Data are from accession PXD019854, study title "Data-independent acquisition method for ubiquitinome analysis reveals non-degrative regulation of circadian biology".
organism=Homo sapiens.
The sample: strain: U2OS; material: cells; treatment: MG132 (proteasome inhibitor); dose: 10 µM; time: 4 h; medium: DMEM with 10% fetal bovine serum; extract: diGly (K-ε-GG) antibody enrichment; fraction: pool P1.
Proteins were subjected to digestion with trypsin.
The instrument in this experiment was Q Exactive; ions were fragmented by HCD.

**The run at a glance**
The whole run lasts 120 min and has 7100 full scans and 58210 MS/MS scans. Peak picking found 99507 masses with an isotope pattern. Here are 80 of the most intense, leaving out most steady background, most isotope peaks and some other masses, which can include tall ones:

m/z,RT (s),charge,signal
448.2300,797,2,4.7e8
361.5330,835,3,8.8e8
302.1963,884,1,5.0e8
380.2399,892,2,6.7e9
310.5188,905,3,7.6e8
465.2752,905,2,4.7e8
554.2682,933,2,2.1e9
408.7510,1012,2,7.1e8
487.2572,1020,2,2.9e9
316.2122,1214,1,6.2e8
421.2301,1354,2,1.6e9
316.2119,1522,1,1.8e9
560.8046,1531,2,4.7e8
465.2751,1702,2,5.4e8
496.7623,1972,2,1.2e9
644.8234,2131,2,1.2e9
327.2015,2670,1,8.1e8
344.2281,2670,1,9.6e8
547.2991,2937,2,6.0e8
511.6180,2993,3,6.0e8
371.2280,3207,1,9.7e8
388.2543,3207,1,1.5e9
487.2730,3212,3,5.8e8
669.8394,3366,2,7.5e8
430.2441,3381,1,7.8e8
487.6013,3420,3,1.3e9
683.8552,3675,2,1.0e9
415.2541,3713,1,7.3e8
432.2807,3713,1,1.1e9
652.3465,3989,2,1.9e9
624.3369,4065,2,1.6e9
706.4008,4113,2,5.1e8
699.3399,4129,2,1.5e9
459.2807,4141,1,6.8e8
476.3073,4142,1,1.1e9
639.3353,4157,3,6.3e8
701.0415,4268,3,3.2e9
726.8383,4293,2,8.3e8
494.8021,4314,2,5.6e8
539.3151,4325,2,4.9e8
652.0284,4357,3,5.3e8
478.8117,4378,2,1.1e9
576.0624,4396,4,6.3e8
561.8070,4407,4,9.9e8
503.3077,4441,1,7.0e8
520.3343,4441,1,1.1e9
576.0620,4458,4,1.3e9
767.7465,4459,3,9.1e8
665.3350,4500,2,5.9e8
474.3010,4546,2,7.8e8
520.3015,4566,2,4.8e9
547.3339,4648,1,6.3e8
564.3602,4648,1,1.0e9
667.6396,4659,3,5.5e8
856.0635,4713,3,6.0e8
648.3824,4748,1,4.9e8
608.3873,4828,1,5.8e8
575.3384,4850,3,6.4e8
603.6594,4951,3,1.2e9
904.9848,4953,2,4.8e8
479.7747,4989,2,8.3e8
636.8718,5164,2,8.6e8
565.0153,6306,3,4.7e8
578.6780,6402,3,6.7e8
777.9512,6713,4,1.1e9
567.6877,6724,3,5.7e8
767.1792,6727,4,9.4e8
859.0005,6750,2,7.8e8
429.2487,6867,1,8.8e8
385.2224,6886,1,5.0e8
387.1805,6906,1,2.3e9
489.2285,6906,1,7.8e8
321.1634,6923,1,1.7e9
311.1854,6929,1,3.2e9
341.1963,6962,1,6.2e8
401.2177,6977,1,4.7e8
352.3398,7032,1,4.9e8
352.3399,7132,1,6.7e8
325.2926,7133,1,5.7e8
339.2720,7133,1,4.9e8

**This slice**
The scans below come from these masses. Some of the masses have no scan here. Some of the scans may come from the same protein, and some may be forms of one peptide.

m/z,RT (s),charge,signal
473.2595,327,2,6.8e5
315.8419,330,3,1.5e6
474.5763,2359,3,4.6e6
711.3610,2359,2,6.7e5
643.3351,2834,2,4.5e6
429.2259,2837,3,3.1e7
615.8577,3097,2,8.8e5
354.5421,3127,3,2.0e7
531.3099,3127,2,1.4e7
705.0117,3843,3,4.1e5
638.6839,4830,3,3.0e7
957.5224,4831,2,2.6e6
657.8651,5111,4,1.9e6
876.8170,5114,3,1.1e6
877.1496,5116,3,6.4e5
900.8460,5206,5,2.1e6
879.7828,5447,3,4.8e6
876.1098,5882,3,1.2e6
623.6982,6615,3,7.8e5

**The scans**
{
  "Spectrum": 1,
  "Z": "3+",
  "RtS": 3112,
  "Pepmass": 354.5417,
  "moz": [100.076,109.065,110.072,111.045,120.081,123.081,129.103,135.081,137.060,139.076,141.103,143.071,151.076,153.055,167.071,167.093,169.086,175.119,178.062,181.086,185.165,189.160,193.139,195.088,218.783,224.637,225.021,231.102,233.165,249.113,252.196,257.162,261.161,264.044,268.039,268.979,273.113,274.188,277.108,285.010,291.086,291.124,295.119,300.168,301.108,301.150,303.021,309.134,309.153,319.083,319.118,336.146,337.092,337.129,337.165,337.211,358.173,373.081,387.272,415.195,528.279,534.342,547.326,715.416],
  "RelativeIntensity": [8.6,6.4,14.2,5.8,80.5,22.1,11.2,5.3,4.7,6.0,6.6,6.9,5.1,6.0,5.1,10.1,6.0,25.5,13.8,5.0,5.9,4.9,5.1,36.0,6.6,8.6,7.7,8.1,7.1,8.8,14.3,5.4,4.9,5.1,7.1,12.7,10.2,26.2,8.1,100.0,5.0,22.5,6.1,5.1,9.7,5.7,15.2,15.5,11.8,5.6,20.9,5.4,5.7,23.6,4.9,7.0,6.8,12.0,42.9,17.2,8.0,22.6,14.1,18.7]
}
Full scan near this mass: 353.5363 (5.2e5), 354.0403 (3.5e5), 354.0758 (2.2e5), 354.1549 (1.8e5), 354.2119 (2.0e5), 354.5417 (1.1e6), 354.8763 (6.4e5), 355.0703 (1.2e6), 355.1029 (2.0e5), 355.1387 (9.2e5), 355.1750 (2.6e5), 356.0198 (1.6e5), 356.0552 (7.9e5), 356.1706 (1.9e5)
Best match: K[+114.0429]GDIFLVR (very high, 99%)
Source protein: Transitional endoplasmic reticulum ATPase (VCP, P55072)
What each peak is:
- y1, 175.119
- y2, 274.188
- y3, 387.272
- y4, 534.342
- b2, 300.168
- b3, 415.195
- b4, 528.279
- y2-17, 257.162
- F immonium, 120.081

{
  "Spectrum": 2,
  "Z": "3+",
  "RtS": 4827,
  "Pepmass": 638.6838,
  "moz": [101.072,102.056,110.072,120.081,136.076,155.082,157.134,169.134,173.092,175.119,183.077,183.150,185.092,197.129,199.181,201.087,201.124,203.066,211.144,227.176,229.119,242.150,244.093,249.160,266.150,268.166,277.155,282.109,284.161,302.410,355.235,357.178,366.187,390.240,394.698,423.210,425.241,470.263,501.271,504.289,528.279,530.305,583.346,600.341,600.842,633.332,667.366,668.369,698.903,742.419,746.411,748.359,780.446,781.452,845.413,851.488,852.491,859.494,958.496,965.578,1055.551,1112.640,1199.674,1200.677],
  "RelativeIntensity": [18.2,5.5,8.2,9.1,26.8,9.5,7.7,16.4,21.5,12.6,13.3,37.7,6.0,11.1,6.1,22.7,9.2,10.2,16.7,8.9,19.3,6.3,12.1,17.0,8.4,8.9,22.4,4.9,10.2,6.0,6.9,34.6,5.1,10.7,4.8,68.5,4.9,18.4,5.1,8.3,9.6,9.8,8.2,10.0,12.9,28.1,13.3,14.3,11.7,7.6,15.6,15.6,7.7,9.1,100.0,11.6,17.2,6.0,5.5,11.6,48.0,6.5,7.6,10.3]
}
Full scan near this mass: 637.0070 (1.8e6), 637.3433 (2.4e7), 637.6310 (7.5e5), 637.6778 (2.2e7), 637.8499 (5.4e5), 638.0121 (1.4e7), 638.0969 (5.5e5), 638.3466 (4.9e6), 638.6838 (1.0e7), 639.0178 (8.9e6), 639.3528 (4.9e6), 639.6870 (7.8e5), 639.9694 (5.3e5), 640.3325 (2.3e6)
Best match: LDQLIYIPLPDEK[+114.0429]SR (very high, 99%)
Source protein: Transitional endoplasmic reticulum ATPase (VCP, P55072)
What each peak is:
- y1, 175.119
- y3, 504.289
- y4, 633.332
- y5, 748.359
- y6, 845.413
- y6^2, 423.210
- y7, 958.496
- y8, 1055.551
- y8^2, 528.279
- b2, 229.119
- b3, 357.178
- b4, 470.263
- b5, 583.346
- b6, 746.411
- b7, 859.494
- a2, 201.124
- int(IP-28), 183.150
- int(LI-28), 199.181
- int(IP), 211.144
- int(LI), 227.176
- int(QL), 242.150
- int(DQ), 244.093
- int(IY-28), 249.160
- int(IY), 277.155
- int(QLI), 355.235
- int(LIY), 390.240
- Q immonium, 101.072
- E immonium, 102.056
- Y immonium, 136.076

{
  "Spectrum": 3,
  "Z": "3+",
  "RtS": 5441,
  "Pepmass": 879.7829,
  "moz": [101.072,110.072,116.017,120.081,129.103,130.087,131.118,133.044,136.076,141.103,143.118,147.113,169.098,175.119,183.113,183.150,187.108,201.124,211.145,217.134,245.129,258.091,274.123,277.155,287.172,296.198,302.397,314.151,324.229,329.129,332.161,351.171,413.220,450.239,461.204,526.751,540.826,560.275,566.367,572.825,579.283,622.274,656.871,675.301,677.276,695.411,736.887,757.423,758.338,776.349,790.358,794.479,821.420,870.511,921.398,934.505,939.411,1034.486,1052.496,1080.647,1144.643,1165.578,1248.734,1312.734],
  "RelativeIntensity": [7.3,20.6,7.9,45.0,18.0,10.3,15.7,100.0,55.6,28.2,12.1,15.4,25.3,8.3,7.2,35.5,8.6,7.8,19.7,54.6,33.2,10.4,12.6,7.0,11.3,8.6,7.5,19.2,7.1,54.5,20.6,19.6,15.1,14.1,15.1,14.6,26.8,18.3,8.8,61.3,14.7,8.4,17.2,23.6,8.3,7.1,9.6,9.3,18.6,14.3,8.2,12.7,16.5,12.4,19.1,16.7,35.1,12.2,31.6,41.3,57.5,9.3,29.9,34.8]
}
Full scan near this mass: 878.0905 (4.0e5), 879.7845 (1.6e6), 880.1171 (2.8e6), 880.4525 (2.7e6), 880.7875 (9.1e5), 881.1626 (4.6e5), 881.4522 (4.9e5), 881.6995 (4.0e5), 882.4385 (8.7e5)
Best match: PFSVEDTYLLC[+57.0215]PAPILK[+114.0429]EVGM[+15.9949]K (very high, 99%)
Source protein: Anthrax toxin receptor 1 (ANTXR1, Q9H6X2)
What each peak is:
- y1, 147.113
- y3, 351.171
- y4, 450.239
- y5, 579.283
- y6, 821.420
- y7, 934.505
- y9, 1144.643
- y9^2, 572.825
- y11, 1312.734
- y11^2, 656.871
- y12^2, 736.887
- b2, 245.129
- b3, 332.161
- b5, 560.275
- b6, 675.301
- b7, 776.349
- b8, 939.411
- b9, 1052.496
- b10, 1165.578
- y1-18, 129.103
- y1-17, 130.087
- y3-64, 287.172
- y6-64, 757.423
- y7-64, 870.511
- y9-64, 1080.647
- y9-64^2, 540.826
- y11-64, 1248.734
- b3-18, 314.151
- b4-18, 413.220
- b7-18, 758.338
- b8-18, 921.398
- b9-18, 1034.486
- a2, 217.134
- int(PA-28), 141.103
- int(PA), 169.098
- int(PI-28), 183.150
- int(SV), 187.108
- int(PI), 211.145
- int(C[+57.0215]P), 258.091
- int(LC[+57.0215]), 274.123
- int(YL), 277.155
- int(PIL), 324.229
- int(C[+57.0215]PA), 329.129
- int(PILK[+114.0429]), 566.367
- int(PILK[+114.0429]E), 695.411
- int(PILK[+114.0429]EV), 794.479
- F immonium, 120.081
- C(cam) immonium, 133.044
- Y immonium, 136.076

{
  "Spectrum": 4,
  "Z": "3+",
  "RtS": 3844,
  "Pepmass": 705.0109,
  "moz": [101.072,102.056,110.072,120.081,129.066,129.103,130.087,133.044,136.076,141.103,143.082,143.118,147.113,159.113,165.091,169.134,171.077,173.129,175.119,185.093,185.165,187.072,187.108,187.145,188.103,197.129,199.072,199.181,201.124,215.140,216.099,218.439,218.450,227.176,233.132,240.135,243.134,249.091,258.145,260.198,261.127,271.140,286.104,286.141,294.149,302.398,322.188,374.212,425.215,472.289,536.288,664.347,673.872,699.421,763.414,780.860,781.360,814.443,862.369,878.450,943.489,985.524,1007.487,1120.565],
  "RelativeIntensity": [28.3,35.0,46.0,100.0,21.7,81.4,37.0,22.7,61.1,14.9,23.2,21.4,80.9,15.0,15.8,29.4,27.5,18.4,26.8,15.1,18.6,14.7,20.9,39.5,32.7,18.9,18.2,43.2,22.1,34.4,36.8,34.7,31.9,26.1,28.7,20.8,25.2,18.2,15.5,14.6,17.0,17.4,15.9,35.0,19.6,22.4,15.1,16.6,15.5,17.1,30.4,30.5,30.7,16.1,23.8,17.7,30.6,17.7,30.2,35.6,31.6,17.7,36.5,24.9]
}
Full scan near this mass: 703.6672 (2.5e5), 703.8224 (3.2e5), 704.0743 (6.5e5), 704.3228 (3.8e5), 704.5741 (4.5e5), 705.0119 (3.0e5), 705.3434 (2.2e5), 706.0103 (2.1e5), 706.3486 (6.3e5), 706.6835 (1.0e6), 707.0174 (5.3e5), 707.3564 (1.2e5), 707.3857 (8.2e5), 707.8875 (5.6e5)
Best match: NTM[+15.9949]TDSTILLEDVQK[+114.0429]M[+15.9949]K (very high, 99%)
Source protein: Unconventional myosin-Va (MYO5A, Q9Y4I1)
What each peak is:
- y1, 147.113
- y2, 294.149
- y3, 536.288
- y4, 664.347
- y5, 763.414
- y6, 878.450
- y7, 1007.487
- y8, 1120.565
- y10^2, 673.872
- b2, 216.099
- y1-18, 129.103
- y1-17, 130.087
- y3-64, 472.289
- y5-64, 699.421
- y6-64, 814.443
- y7-64, 943.489
- b2-17, 199.072
- b8-18, 862.369
- a2, 188.103
- Q immonium, 101.072
- E immonium, 102.056

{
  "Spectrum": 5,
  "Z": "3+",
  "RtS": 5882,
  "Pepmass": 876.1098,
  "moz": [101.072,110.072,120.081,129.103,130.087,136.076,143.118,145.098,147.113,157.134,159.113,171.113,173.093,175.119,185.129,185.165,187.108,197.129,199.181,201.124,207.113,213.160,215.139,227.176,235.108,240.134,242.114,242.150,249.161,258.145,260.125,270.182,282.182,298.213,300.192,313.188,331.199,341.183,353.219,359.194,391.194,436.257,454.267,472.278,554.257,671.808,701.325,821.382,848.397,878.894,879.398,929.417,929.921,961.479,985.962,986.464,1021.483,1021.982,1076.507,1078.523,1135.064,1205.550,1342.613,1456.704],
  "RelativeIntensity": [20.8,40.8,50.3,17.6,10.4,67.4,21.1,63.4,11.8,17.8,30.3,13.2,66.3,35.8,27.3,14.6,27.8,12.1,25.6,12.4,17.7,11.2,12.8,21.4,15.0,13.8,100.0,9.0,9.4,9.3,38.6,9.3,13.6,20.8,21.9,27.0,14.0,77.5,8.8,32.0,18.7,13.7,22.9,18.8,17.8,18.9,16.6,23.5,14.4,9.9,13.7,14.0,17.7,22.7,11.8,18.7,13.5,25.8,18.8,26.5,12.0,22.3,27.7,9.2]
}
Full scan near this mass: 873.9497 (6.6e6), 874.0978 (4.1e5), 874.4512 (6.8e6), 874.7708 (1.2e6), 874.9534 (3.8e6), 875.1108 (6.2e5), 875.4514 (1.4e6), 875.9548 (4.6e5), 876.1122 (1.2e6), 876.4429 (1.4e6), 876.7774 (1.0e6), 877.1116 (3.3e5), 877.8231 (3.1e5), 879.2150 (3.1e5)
Best match: TASVIIALTDGELHEDLFFYSER (very high, 99%)
Source protein: Anthrax toxin receptor 1 (ANTXR1, Q9H6X2)
What each peak is:
- y1, 175.119
- y3, 391.194
- y4, 554.257
- y5, 701.325
- y6, 848.397
- y7, 961.479
- y8, 1076.507
- y9, 1205.550
- y10, 1342.613
- y10^2, 671.808
- y13^2, 821.382
- y14^2, 878.894
- y15^2, 929.417
- y16^2, 985.962
- y17^2, 1021.483
- b2, 173.093
- b3, 260.125
- b4, 359.194
- b5, 472.278
- b3-18, 242.114
- b4-18, 341.183
- b5-18, 454.267
- a2, 145.098
- a4, 331.199
- int(IA-28), 157.134
- int(SV-28), 159.113
- int(IA), 185.129
- int(VI-28), 185.165
- int(SV), 187.108
- int(LT-18), 197.129
- int(II-28), 199.181
- int(VI), 213.160
- int(LT), 215.139
- int(II), 227.176
- int(ASV-18), 240.134
- int(ASV), 258.145
- int(SVI-18), 282.182
- int(IIA), 298.213
- int(SVI), 300.192
- H immonium, 110.072
- F immonium, 120.081
- Y immonium, 136.076
- y14^2 M+1, 879.398
- y15^2 M+1, 929.921
- y16^2 M+1, 986.464
- y17^2 M+1, 1021.982

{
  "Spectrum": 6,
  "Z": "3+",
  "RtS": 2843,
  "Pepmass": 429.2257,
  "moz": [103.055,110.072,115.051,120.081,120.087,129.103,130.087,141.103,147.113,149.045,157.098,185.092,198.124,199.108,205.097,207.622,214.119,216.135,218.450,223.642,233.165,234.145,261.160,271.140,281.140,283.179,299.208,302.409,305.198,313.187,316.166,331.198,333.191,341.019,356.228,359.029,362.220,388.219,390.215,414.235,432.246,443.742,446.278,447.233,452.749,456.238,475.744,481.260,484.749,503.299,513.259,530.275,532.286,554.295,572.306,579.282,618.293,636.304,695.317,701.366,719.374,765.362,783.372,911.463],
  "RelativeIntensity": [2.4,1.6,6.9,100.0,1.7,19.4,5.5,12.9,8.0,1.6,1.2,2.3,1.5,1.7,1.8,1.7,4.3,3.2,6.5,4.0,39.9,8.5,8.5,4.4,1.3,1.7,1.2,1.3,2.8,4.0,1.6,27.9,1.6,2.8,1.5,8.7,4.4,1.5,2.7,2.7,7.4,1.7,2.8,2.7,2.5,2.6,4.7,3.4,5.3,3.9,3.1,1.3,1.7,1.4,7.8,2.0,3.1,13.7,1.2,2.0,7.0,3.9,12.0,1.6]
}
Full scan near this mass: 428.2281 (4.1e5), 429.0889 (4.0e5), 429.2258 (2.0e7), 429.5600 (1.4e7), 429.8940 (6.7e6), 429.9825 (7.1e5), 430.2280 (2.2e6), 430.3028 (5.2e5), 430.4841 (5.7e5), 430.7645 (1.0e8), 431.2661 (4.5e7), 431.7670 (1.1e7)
Best match: FLK[+114.0429]FGM[+15.9949]TPSK (very high, 99%)
Source protein: Transitional endoplasmic reticulum ATPase (VCP, P55072)
What each peak is:
- y1, 147.113
- y2, 234.145
- y3, 331.198
- y4, 432.246
- y5, 579.282
- y6, 636.304
- y7, 783.372
- y8^2, 513.259
- b2, 261.160
- b3, 503.299
- y1-18, 129.103
- y1-17, 130.087
- y2-18, 216.135
- y3-18, 313.187
- y3-18^2, 157.098
- y4-18, 414.235
- y4-18^2, 207.622
- y5-18^2, 281.140
- y6-64, 572.306
- y6-18, 618.293
- y7-64, 719.374
- y7-18, 765.362
- y8-64^2, 481.260
- a2, 233.165
- int(PS), 185.092
- int(TP), 199.108
- int(FG), 205.097
- int(LK[+114.0429]), 356.228
- int(K[+114.0429]F-28), 362.220
- int(K[+114.0429]F), 390.215
- int(K[+114.0429]FG), 447.233
- F immonium, 120.081

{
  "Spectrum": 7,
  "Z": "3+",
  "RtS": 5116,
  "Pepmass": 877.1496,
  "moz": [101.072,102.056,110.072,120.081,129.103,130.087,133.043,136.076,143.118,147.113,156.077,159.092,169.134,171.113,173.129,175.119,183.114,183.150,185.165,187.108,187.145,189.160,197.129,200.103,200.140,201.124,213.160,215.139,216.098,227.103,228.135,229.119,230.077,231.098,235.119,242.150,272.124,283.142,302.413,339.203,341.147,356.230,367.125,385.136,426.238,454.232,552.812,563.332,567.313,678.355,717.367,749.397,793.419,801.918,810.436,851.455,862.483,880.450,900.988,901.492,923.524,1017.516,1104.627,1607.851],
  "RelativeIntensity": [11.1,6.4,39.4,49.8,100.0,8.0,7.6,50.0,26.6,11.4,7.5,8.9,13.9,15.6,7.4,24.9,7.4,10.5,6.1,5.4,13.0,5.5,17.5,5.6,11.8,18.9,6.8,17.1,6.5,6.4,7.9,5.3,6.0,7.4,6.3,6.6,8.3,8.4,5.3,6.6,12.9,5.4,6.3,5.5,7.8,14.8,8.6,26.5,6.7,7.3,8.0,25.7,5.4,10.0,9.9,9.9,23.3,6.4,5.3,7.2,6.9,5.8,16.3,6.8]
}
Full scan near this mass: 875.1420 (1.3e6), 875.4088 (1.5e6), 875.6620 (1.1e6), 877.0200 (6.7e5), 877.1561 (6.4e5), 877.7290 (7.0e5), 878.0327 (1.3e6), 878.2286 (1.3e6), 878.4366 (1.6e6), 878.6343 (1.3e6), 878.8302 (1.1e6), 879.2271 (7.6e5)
Best match: DLKPENILVTSGGTVK[+114.0429]LADFGLAR selected as M+1 (high, 90%)
Source protein: Cyclin-dependent kinase 4 (CDK4, P11802)
What each peak is:
- y1, 175.119
- y5, 563.332
- y6, 678.355
- y7, 749.397
- y8, 862.483
- y9, 1104.627
- y9^2, 552.812
- b2, 229.119
- b7, 810.436
- b8, 923.524
- y17-17^2, 901.492
- b3-18, 339.203
- b7-17, 793.419
- a2, 201.124
- int(GGT), 216.098
- int(GLA), 242.150
- int(PEN), 341.147
- int(PENI), 454.232
- int(PENIL), 567.313
- E immonium, 102.056
- F immonium, 120.081

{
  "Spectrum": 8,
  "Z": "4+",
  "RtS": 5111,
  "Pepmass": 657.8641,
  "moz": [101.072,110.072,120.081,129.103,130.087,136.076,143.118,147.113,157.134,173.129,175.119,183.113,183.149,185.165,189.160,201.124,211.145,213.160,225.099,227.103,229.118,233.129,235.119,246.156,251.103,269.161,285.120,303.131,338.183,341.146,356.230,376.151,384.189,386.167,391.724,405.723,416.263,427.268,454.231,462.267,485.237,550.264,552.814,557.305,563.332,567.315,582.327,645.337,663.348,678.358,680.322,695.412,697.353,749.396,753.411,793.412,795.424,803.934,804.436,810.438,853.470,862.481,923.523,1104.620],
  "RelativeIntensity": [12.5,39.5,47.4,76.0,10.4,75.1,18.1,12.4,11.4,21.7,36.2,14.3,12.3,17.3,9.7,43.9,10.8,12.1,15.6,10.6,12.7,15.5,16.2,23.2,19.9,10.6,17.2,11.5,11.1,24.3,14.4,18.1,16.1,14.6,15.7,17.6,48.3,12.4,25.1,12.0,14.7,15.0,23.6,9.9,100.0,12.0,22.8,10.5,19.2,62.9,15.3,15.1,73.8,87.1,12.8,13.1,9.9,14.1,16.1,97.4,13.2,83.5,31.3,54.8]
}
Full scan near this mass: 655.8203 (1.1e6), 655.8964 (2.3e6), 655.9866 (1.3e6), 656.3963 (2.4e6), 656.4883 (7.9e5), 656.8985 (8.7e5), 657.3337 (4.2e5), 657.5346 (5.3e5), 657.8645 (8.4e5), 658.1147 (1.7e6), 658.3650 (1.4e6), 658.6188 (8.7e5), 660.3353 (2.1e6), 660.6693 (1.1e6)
Best match: DLKPENILVTSGGTVK[+114.0429]LADFGLAR (very high, 99%)
Source protein: Cyclin-dependent kinase 4 (CDK4, P11802)
What each peak is:
- y1, 175.119
- y2, 246.156
- y4, 416.263
- y5, 563.332
- y6, 678.358
- y7, 749.396
- y8, 862.481
- y9, 1104.620
- y9^2, 552.814
- y14^2, 753.411
- y15^2, 803.934
- y16^2, 853.470
- b2, 229.118
- b6, 697.353
- b7, 810.438
- b7^2, 405.723
- b8, 923.523
- b8^2, 462.267
- y15-17^2, 795.424
- b6-17, 680.322
- b7-17, 793.412
- a2, 201.124
- int(LV-28), 185.165
- int(LV), 213.160
- int(PE), 227.103
- int(TSGG), 303.131
- int(PEN), 341.146
- int(K[+114.0429]L), 356.230
- int(K[+114.0429]LA), 427.268
- int(PENI), 454.231
- int(PENIL), 567.315
- F immonium, 120.081
- y15^2 M+1, 804.436

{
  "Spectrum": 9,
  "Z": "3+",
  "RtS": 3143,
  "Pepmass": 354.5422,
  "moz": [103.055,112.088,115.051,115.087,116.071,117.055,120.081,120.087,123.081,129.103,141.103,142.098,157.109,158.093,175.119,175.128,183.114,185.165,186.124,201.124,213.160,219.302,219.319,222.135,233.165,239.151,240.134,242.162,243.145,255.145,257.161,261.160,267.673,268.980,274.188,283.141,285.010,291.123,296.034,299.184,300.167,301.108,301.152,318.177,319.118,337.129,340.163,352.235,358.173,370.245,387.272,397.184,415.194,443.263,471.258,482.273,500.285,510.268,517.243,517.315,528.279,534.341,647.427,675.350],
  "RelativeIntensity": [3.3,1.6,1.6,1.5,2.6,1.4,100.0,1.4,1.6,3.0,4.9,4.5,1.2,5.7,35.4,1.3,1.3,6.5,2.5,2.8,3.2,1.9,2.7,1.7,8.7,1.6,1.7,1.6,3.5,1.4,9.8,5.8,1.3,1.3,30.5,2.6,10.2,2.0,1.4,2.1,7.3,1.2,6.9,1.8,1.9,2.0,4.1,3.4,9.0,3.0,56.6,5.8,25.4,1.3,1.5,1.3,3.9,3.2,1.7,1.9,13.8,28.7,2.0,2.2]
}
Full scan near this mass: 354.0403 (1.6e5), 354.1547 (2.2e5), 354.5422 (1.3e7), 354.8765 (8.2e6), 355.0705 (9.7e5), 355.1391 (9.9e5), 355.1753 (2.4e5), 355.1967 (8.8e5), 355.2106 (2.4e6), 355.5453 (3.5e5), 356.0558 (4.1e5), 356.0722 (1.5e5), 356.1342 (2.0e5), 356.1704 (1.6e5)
The same precursor as scan 1. Recurring here: that scan's b2, b3, b4, y1, y2, y3 and y4.
Best match: K[+114.0429]GDIFLVR (very high, 99%)
Source protein: Transitional endoplasmic reticulum ATPase (VCP, P55072)
What each peak is:
- y1, 175.119
- y2, 274.188
- y3, 387.272
- y4, 534.341
- y4^2, 267.673
- y5, 647.427
- b2, 300.167
- b3, 415.194
- b4, 528.279
- b5, 675.350
- y1-18, 157.109
- y1-17, 158.093
- y2-17, 257.161
- y3-17, 370.245
- y4-17, 517.315
- b2-17, 283.141
- b3-18, 397.184
- b4-18, 510.268
- a4, 500.285
- int(LV-28), 185.165
- int(LV), 213.160
- int(IF-28), 233.165
- int(IF), 261.160
- R-17 immonium, 112.088
- F immonium, 120.081

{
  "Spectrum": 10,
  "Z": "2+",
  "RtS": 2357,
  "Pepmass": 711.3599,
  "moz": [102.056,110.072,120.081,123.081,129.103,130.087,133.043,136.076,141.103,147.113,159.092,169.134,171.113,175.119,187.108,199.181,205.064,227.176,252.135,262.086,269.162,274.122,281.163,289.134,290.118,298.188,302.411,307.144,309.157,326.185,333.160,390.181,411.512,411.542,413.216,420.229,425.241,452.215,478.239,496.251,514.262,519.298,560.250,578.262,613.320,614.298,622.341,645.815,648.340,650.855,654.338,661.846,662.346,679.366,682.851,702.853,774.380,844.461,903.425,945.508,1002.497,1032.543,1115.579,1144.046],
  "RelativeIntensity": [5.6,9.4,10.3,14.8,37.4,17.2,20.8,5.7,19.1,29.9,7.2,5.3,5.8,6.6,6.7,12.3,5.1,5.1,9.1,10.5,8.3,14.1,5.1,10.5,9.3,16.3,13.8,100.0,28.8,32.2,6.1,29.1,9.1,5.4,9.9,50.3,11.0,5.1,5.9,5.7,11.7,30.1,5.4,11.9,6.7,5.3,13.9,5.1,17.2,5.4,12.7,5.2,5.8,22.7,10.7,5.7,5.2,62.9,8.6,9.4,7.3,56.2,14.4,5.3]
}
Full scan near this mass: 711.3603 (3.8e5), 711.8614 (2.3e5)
Best match: K[+114.0429]M[+15.9949]STPVEVLC[+57.0215]K (very high, 99%)
Source protein: Casein kinase I isoform alpha (CSNK1A1, P48729) (or a close relative)
What each peak is:
- y1, 147.113
- y2, 307.144
- y3, 420.229
- y4, 519.298
- y5, 648.340
- y7, 844.461
- y8, 945.508
- y9, 1032.543
- b2, 390.181
- b4, 578.262
- b6, 774.380
- b7, 903.425
- b7^2, 452.215
- b8, 1002.497
- b9, 1115.579
- y1-18, 129.103
- y1-17, 130.087
- y2-18, 289.134
- y2-17, 290.118
- b2-64, 326.185
- b3-64, 413.216
- b4-64, 514.262
- b4-18, 560.250
- parent-64^2, 679.366
- parent-17^2, 702.853
- int(LC[+57.0215]), 274.122
- int(PVEV), 425.241
- E immonium, 102.056
- C(cam) immonium, 133.043

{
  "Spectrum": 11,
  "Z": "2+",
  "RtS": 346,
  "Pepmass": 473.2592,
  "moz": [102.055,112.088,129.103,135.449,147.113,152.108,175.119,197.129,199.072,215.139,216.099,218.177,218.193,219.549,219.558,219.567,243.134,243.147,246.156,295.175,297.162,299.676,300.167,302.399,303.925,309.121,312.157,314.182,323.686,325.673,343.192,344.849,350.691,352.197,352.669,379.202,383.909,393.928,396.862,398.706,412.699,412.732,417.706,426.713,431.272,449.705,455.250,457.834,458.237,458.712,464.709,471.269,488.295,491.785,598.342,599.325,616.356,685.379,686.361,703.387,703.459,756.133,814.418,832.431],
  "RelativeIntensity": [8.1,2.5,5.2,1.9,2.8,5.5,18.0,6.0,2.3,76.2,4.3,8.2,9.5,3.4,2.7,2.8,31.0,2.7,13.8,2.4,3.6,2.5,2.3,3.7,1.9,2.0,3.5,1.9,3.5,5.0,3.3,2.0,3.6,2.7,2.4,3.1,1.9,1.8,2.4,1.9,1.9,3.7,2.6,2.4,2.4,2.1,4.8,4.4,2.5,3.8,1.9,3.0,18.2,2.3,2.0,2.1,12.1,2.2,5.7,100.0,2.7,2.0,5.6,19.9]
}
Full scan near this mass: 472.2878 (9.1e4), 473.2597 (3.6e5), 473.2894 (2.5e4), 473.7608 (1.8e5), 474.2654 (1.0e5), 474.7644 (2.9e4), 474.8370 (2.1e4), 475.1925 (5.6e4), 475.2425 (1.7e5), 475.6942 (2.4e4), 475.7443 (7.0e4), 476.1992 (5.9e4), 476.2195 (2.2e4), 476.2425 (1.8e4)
Best match: LESQK[+114.0429]AR (very high, 98%)
Source protein: Casein kinase I isoform alpha (CSNK1A1, P48729)
What each peak is:
- y1, 175.119
- y2, 246.156
- y3, 488.295
- y4, 616.356
- y5, 703.387
- y5^2, 352.197
- y6, 832.431
- b2, 243.134
- y3-17, 471.269
- y4-18, 598.342
- y4-17, 599.325
- y4-17^2, 300.167
- y5-18, 685.379
- y5-17, 686.361
- y5-18^2, 343.192
- y6-18, 814.418
- b3-18, 312.157
- a2, 215.139
- int(SQ), 216.099
- int(K[+114.0429]A), 314.182
- int(SQK[+114.0429]), 458.237
- E immonium, 102.055
- R-17 immonium, 112.088

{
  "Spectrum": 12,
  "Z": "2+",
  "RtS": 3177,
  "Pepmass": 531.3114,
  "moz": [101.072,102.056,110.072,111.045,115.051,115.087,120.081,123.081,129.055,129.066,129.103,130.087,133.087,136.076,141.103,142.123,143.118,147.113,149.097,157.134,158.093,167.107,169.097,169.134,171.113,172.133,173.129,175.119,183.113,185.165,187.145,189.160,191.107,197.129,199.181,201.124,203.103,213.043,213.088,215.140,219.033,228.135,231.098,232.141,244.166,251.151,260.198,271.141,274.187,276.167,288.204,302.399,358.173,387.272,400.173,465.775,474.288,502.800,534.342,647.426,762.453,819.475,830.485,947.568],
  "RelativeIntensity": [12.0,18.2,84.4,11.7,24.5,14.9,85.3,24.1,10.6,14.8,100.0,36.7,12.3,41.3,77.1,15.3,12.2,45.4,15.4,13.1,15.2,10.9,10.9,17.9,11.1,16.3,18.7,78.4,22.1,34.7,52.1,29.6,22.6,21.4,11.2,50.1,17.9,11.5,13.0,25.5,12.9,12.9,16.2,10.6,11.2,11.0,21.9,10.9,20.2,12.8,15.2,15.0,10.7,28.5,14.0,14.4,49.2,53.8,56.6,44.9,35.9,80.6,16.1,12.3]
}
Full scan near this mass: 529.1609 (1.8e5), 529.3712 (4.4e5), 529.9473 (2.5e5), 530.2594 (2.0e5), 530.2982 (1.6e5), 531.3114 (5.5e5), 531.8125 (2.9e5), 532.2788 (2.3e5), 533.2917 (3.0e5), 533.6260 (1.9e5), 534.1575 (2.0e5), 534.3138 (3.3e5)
The same neutral mass as scan 9, in a different charge state. Recurring here: that scan's y1, y2, y3, y4 and y5.
Best match: K[+114.0429]GDIFLVR (very high, 99%)
Source protein: Transitional endoplasmic reticulum ATPase (VCP, P55072)
What each peak is:
- y1, 175.119
- y2, 274.187
- y3, 387.272
- y4, 534.342
- y5, 647.426
- y6, 762.453
- y7, 819.475
- y1-17, 158.093
- F immonium, 120.081

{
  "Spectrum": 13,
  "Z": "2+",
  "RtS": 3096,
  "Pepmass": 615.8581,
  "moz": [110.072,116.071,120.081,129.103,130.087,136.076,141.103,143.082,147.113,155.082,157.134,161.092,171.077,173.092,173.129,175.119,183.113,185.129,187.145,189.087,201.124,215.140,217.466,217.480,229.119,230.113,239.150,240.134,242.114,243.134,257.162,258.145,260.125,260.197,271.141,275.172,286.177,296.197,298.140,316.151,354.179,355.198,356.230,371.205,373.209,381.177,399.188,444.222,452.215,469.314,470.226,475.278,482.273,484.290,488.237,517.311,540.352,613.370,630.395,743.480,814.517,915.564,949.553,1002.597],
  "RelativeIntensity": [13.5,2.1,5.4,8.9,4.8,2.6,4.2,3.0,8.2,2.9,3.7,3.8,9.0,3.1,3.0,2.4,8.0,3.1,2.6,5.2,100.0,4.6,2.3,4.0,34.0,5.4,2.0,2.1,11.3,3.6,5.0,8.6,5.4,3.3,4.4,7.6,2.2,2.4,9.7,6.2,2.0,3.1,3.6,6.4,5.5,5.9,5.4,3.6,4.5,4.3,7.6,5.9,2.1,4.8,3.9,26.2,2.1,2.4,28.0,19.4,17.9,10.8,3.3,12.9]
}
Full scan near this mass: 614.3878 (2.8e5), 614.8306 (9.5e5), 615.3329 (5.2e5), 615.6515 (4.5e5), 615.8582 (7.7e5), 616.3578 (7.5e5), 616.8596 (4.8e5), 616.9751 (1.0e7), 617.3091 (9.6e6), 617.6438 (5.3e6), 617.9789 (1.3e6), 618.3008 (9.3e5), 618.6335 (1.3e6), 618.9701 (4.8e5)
Best match: DLSTAILK[+114.0429]QK (very high, 99%)
Source protein: Transitional endoplasmic reticulum ATPase (VCP, P55072)
What each peak is:
- y1, 147.113
- y2, 275.172
- y3, 517.311
- y4, 630.395
- y5, 743.480
- y6, 814.517
- y7, 915.564
- y8, 1002.597
- b2, 229.119
- b3, 316.151
- b5, 488.237
- y1-18, 129.103
- y1-17, 130.087
- y2-18, 257.162
- y2-17, 258.145
- y4-17, 613.370
- b3-18, 298.140
- b4-18, 399.188
- b5-18, 470.226
- a2, 201.124
- int(TA-18), 155.082
- int(AI-28), 157.134
- int(ST-28), 161.092
- int(ST-18), 171.077
- int(TA), 173.092
- int(AI), 185.129
- int(ST), 189.087
- int(STA-18), 242.114
- int(STA), 260.125
- int(TAI), 286.177
- int(LK[+114.0429]), 356.230
- int(K[+114.0429]Q), 371.205
- int(LSTA), 373.209
- int(ILK[+114.0429]), 469.314
- int(LK[+114.0429]Q), 484.290
- int(AILK[+114.0429]), 540.352

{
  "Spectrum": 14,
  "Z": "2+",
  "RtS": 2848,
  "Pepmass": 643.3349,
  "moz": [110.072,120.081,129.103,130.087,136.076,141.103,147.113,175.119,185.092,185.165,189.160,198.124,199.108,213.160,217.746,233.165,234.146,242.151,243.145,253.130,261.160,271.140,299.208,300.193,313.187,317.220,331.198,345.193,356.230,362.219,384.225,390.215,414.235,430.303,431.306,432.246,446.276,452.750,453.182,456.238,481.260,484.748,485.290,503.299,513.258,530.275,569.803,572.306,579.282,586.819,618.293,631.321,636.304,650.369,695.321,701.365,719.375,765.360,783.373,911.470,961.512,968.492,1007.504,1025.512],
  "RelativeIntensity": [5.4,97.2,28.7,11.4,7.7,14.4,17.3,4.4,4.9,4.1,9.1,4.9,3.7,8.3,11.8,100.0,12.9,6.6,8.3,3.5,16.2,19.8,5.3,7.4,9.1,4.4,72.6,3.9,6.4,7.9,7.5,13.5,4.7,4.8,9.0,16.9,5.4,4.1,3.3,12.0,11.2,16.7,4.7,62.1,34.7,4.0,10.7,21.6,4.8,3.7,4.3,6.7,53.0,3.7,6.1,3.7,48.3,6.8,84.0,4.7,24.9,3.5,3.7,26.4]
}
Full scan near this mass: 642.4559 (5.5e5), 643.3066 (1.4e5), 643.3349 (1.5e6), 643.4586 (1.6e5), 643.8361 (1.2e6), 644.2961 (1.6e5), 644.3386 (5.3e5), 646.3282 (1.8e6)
The same neutral mass as scan 6, at another charge and at about the same time. Shared peaks include that scan's y1, y2, y3, y4, y5, y6, y7 and y8^2.
Best match: FLK[+114.0429]FGM[+15.9949]TPSK (very high, 99%)
Source protein: Transitional endoplasmic reticulum ATPase (VCP, P55072)
What each peak is:
- y1, 147.113
- y2, 234.146
- y3, 331.198
- y4, 432.246
- y5, 579.282
- y6, 636.304
- y7, 783.373
- y8, 1025.512
- y8^2, 513.258
- y9^2, 569.803
- b2, 261.160
- b3, 503.299
- b4, 650.369
- y1-18, 129.103
- y1-17, 130.087
- y3-18, 313.187
- y4-18, 414.235
- y6-64, 572.306
- y6-18, 618.293
- y7-64, 719.375
- y7-18, 765.360
- y8-64, 961.512
- y8-18, 1007.504
- y8-64^2, 481.260
- b3-18, 485.290
- b5-18^2, 345.193
- a2, 233.165
- int(PS), 185.092
- int(TP), 199.108
- int(LK[+114.0429]), 356.230
- int(K[+114.0429]F-28), 362.219
- int(K[+114.0429]F), 390.215
- int(FGM[+15.9949]T), 453.182
- F immonium, 120.081

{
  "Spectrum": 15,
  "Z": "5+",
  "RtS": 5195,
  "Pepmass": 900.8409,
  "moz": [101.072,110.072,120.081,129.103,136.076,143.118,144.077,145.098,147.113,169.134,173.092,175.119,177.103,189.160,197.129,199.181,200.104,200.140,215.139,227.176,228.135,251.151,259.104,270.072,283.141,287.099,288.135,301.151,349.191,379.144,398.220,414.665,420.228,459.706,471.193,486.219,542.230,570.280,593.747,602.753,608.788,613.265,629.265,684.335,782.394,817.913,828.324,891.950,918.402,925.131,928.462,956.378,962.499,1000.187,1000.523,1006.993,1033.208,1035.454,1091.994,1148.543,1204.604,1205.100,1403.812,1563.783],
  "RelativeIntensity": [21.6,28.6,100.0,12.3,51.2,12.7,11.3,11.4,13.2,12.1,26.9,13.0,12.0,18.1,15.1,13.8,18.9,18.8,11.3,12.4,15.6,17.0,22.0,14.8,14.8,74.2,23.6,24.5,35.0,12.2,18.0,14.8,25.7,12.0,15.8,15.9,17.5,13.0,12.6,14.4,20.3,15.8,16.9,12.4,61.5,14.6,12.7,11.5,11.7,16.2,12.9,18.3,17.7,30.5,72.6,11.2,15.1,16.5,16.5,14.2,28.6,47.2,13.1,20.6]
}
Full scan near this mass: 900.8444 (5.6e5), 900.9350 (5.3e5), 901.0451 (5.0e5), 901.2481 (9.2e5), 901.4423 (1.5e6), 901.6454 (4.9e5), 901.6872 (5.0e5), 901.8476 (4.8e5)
Best match: unassigned

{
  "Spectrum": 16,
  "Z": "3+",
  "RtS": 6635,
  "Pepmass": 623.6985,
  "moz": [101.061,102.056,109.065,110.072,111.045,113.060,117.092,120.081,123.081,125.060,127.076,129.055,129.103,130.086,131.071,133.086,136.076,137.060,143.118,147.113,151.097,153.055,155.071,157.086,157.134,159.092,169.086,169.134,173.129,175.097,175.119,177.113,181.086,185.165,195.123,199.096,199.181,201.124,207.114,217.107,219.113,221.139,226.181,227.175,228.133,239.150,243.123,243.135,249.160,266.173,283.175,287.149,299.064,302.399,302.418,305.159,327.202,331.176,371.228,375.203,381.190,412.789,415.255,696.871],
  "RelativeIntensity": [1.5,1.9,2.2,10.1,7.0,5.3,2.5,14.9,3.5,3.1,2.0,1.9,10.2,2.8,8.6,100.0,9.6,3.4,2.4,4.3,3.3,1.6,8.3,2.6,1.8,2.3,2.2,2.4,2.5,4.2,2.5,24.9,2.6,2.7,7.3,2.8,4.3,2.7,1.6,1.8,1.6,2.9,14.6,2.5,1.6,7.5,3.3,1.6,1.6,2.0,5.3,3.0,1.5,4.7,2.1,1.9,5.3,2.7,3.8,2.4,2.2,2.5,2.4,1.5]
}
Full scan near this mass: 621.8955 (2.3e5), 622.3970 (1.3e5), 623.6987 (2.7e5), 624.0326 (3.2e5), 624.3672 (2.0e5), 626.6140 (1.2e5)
Best match: unidentified

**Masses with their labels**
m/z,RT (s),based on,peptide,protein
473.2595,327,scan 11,LESQK[+114.0429]AR,CSNK1A1
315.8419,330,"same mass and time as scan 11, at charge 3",LESQK[+114.0429]AR,CSNK1A1
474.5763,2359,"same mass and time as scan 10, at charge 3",K[+114.0429]M[+15.9949]STPVEVLC[+57.0215]K,CSNK1A1 (or a close relative)
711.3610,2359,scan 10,K[+114.0429]M[+15.9949]STPVEVLC[+57.0215]K,CSNK1A1 (or a close relative)
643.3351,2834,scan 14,FLK[+114.0429]FGM[+15.9949]TPSK,VCP
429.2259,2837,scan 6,FLK[+114.0429]FGM[+15.9949]TPSK,VCP
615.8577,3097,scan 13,DLSTAILK[+114.0429]QK,VCP
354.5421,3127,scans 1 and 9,K[+114.0429]GDIFLVR,VCP
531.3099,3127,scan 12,K[+114.0429]GDIFLVR,VCP
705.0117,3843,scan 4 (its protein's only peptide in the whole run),NTM[+15.9949]TDSTILLEDVQK[+114.0429]M[+15.9949]K,MYO5A (rests on one peptide)
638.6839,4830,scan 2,LDQLIYIPLPDEK[+114.0429]SR,VCP
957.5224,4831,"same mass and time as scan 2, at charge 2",LDQLIYIPLPDEK[+114.0429]SR,VCP
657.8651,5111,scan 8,DLKPENILVTSGGTVK[+114.0429]LADFGLAR,CDK4
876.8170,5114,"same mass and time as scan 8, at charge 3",DLKPENILVTSGGTVK[+114.0429]LADFGLAR,CDK4
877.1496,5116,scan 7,DLKPENILVTSGGTVK[+114.0429]LADFGLAR selected as M+1,CDK4
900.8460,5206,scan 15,unlabelled,-
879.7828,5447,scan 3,PFSVEDTYLLC[+57.0215]PAPILK[+114.0429]EVGM[+15.9949]K,ANTXR1
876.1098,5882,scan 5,TASVIIALTDGELHEDLFFYSER,ANTXR1
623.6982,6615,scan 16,unlabelled,-

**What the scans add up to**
- Scans 1, 2, 6, 9, 12, 13 and 14: 4 peptides of Transitional endoplasmic reticulum ATPase (VCP, P55072). These scans cover residues 11-20, 148-155, 503-512 and 639-653 of its 806 residues.
- Scans 3 and 5: 2 peptides of Anthrax toxin receptor 1 (ANTXR1, Q9H6X2). These scans cover residues 141-163 and 271-292 of its 564 residues.
- Scans 10 and 11: 2 peptides of Casein kinase I isoform alpha (CSNK1A1, P48729). These scans cover residues 47-53 and 240-250 of its 337 residues. 1 of the peptides could also come from a close relative.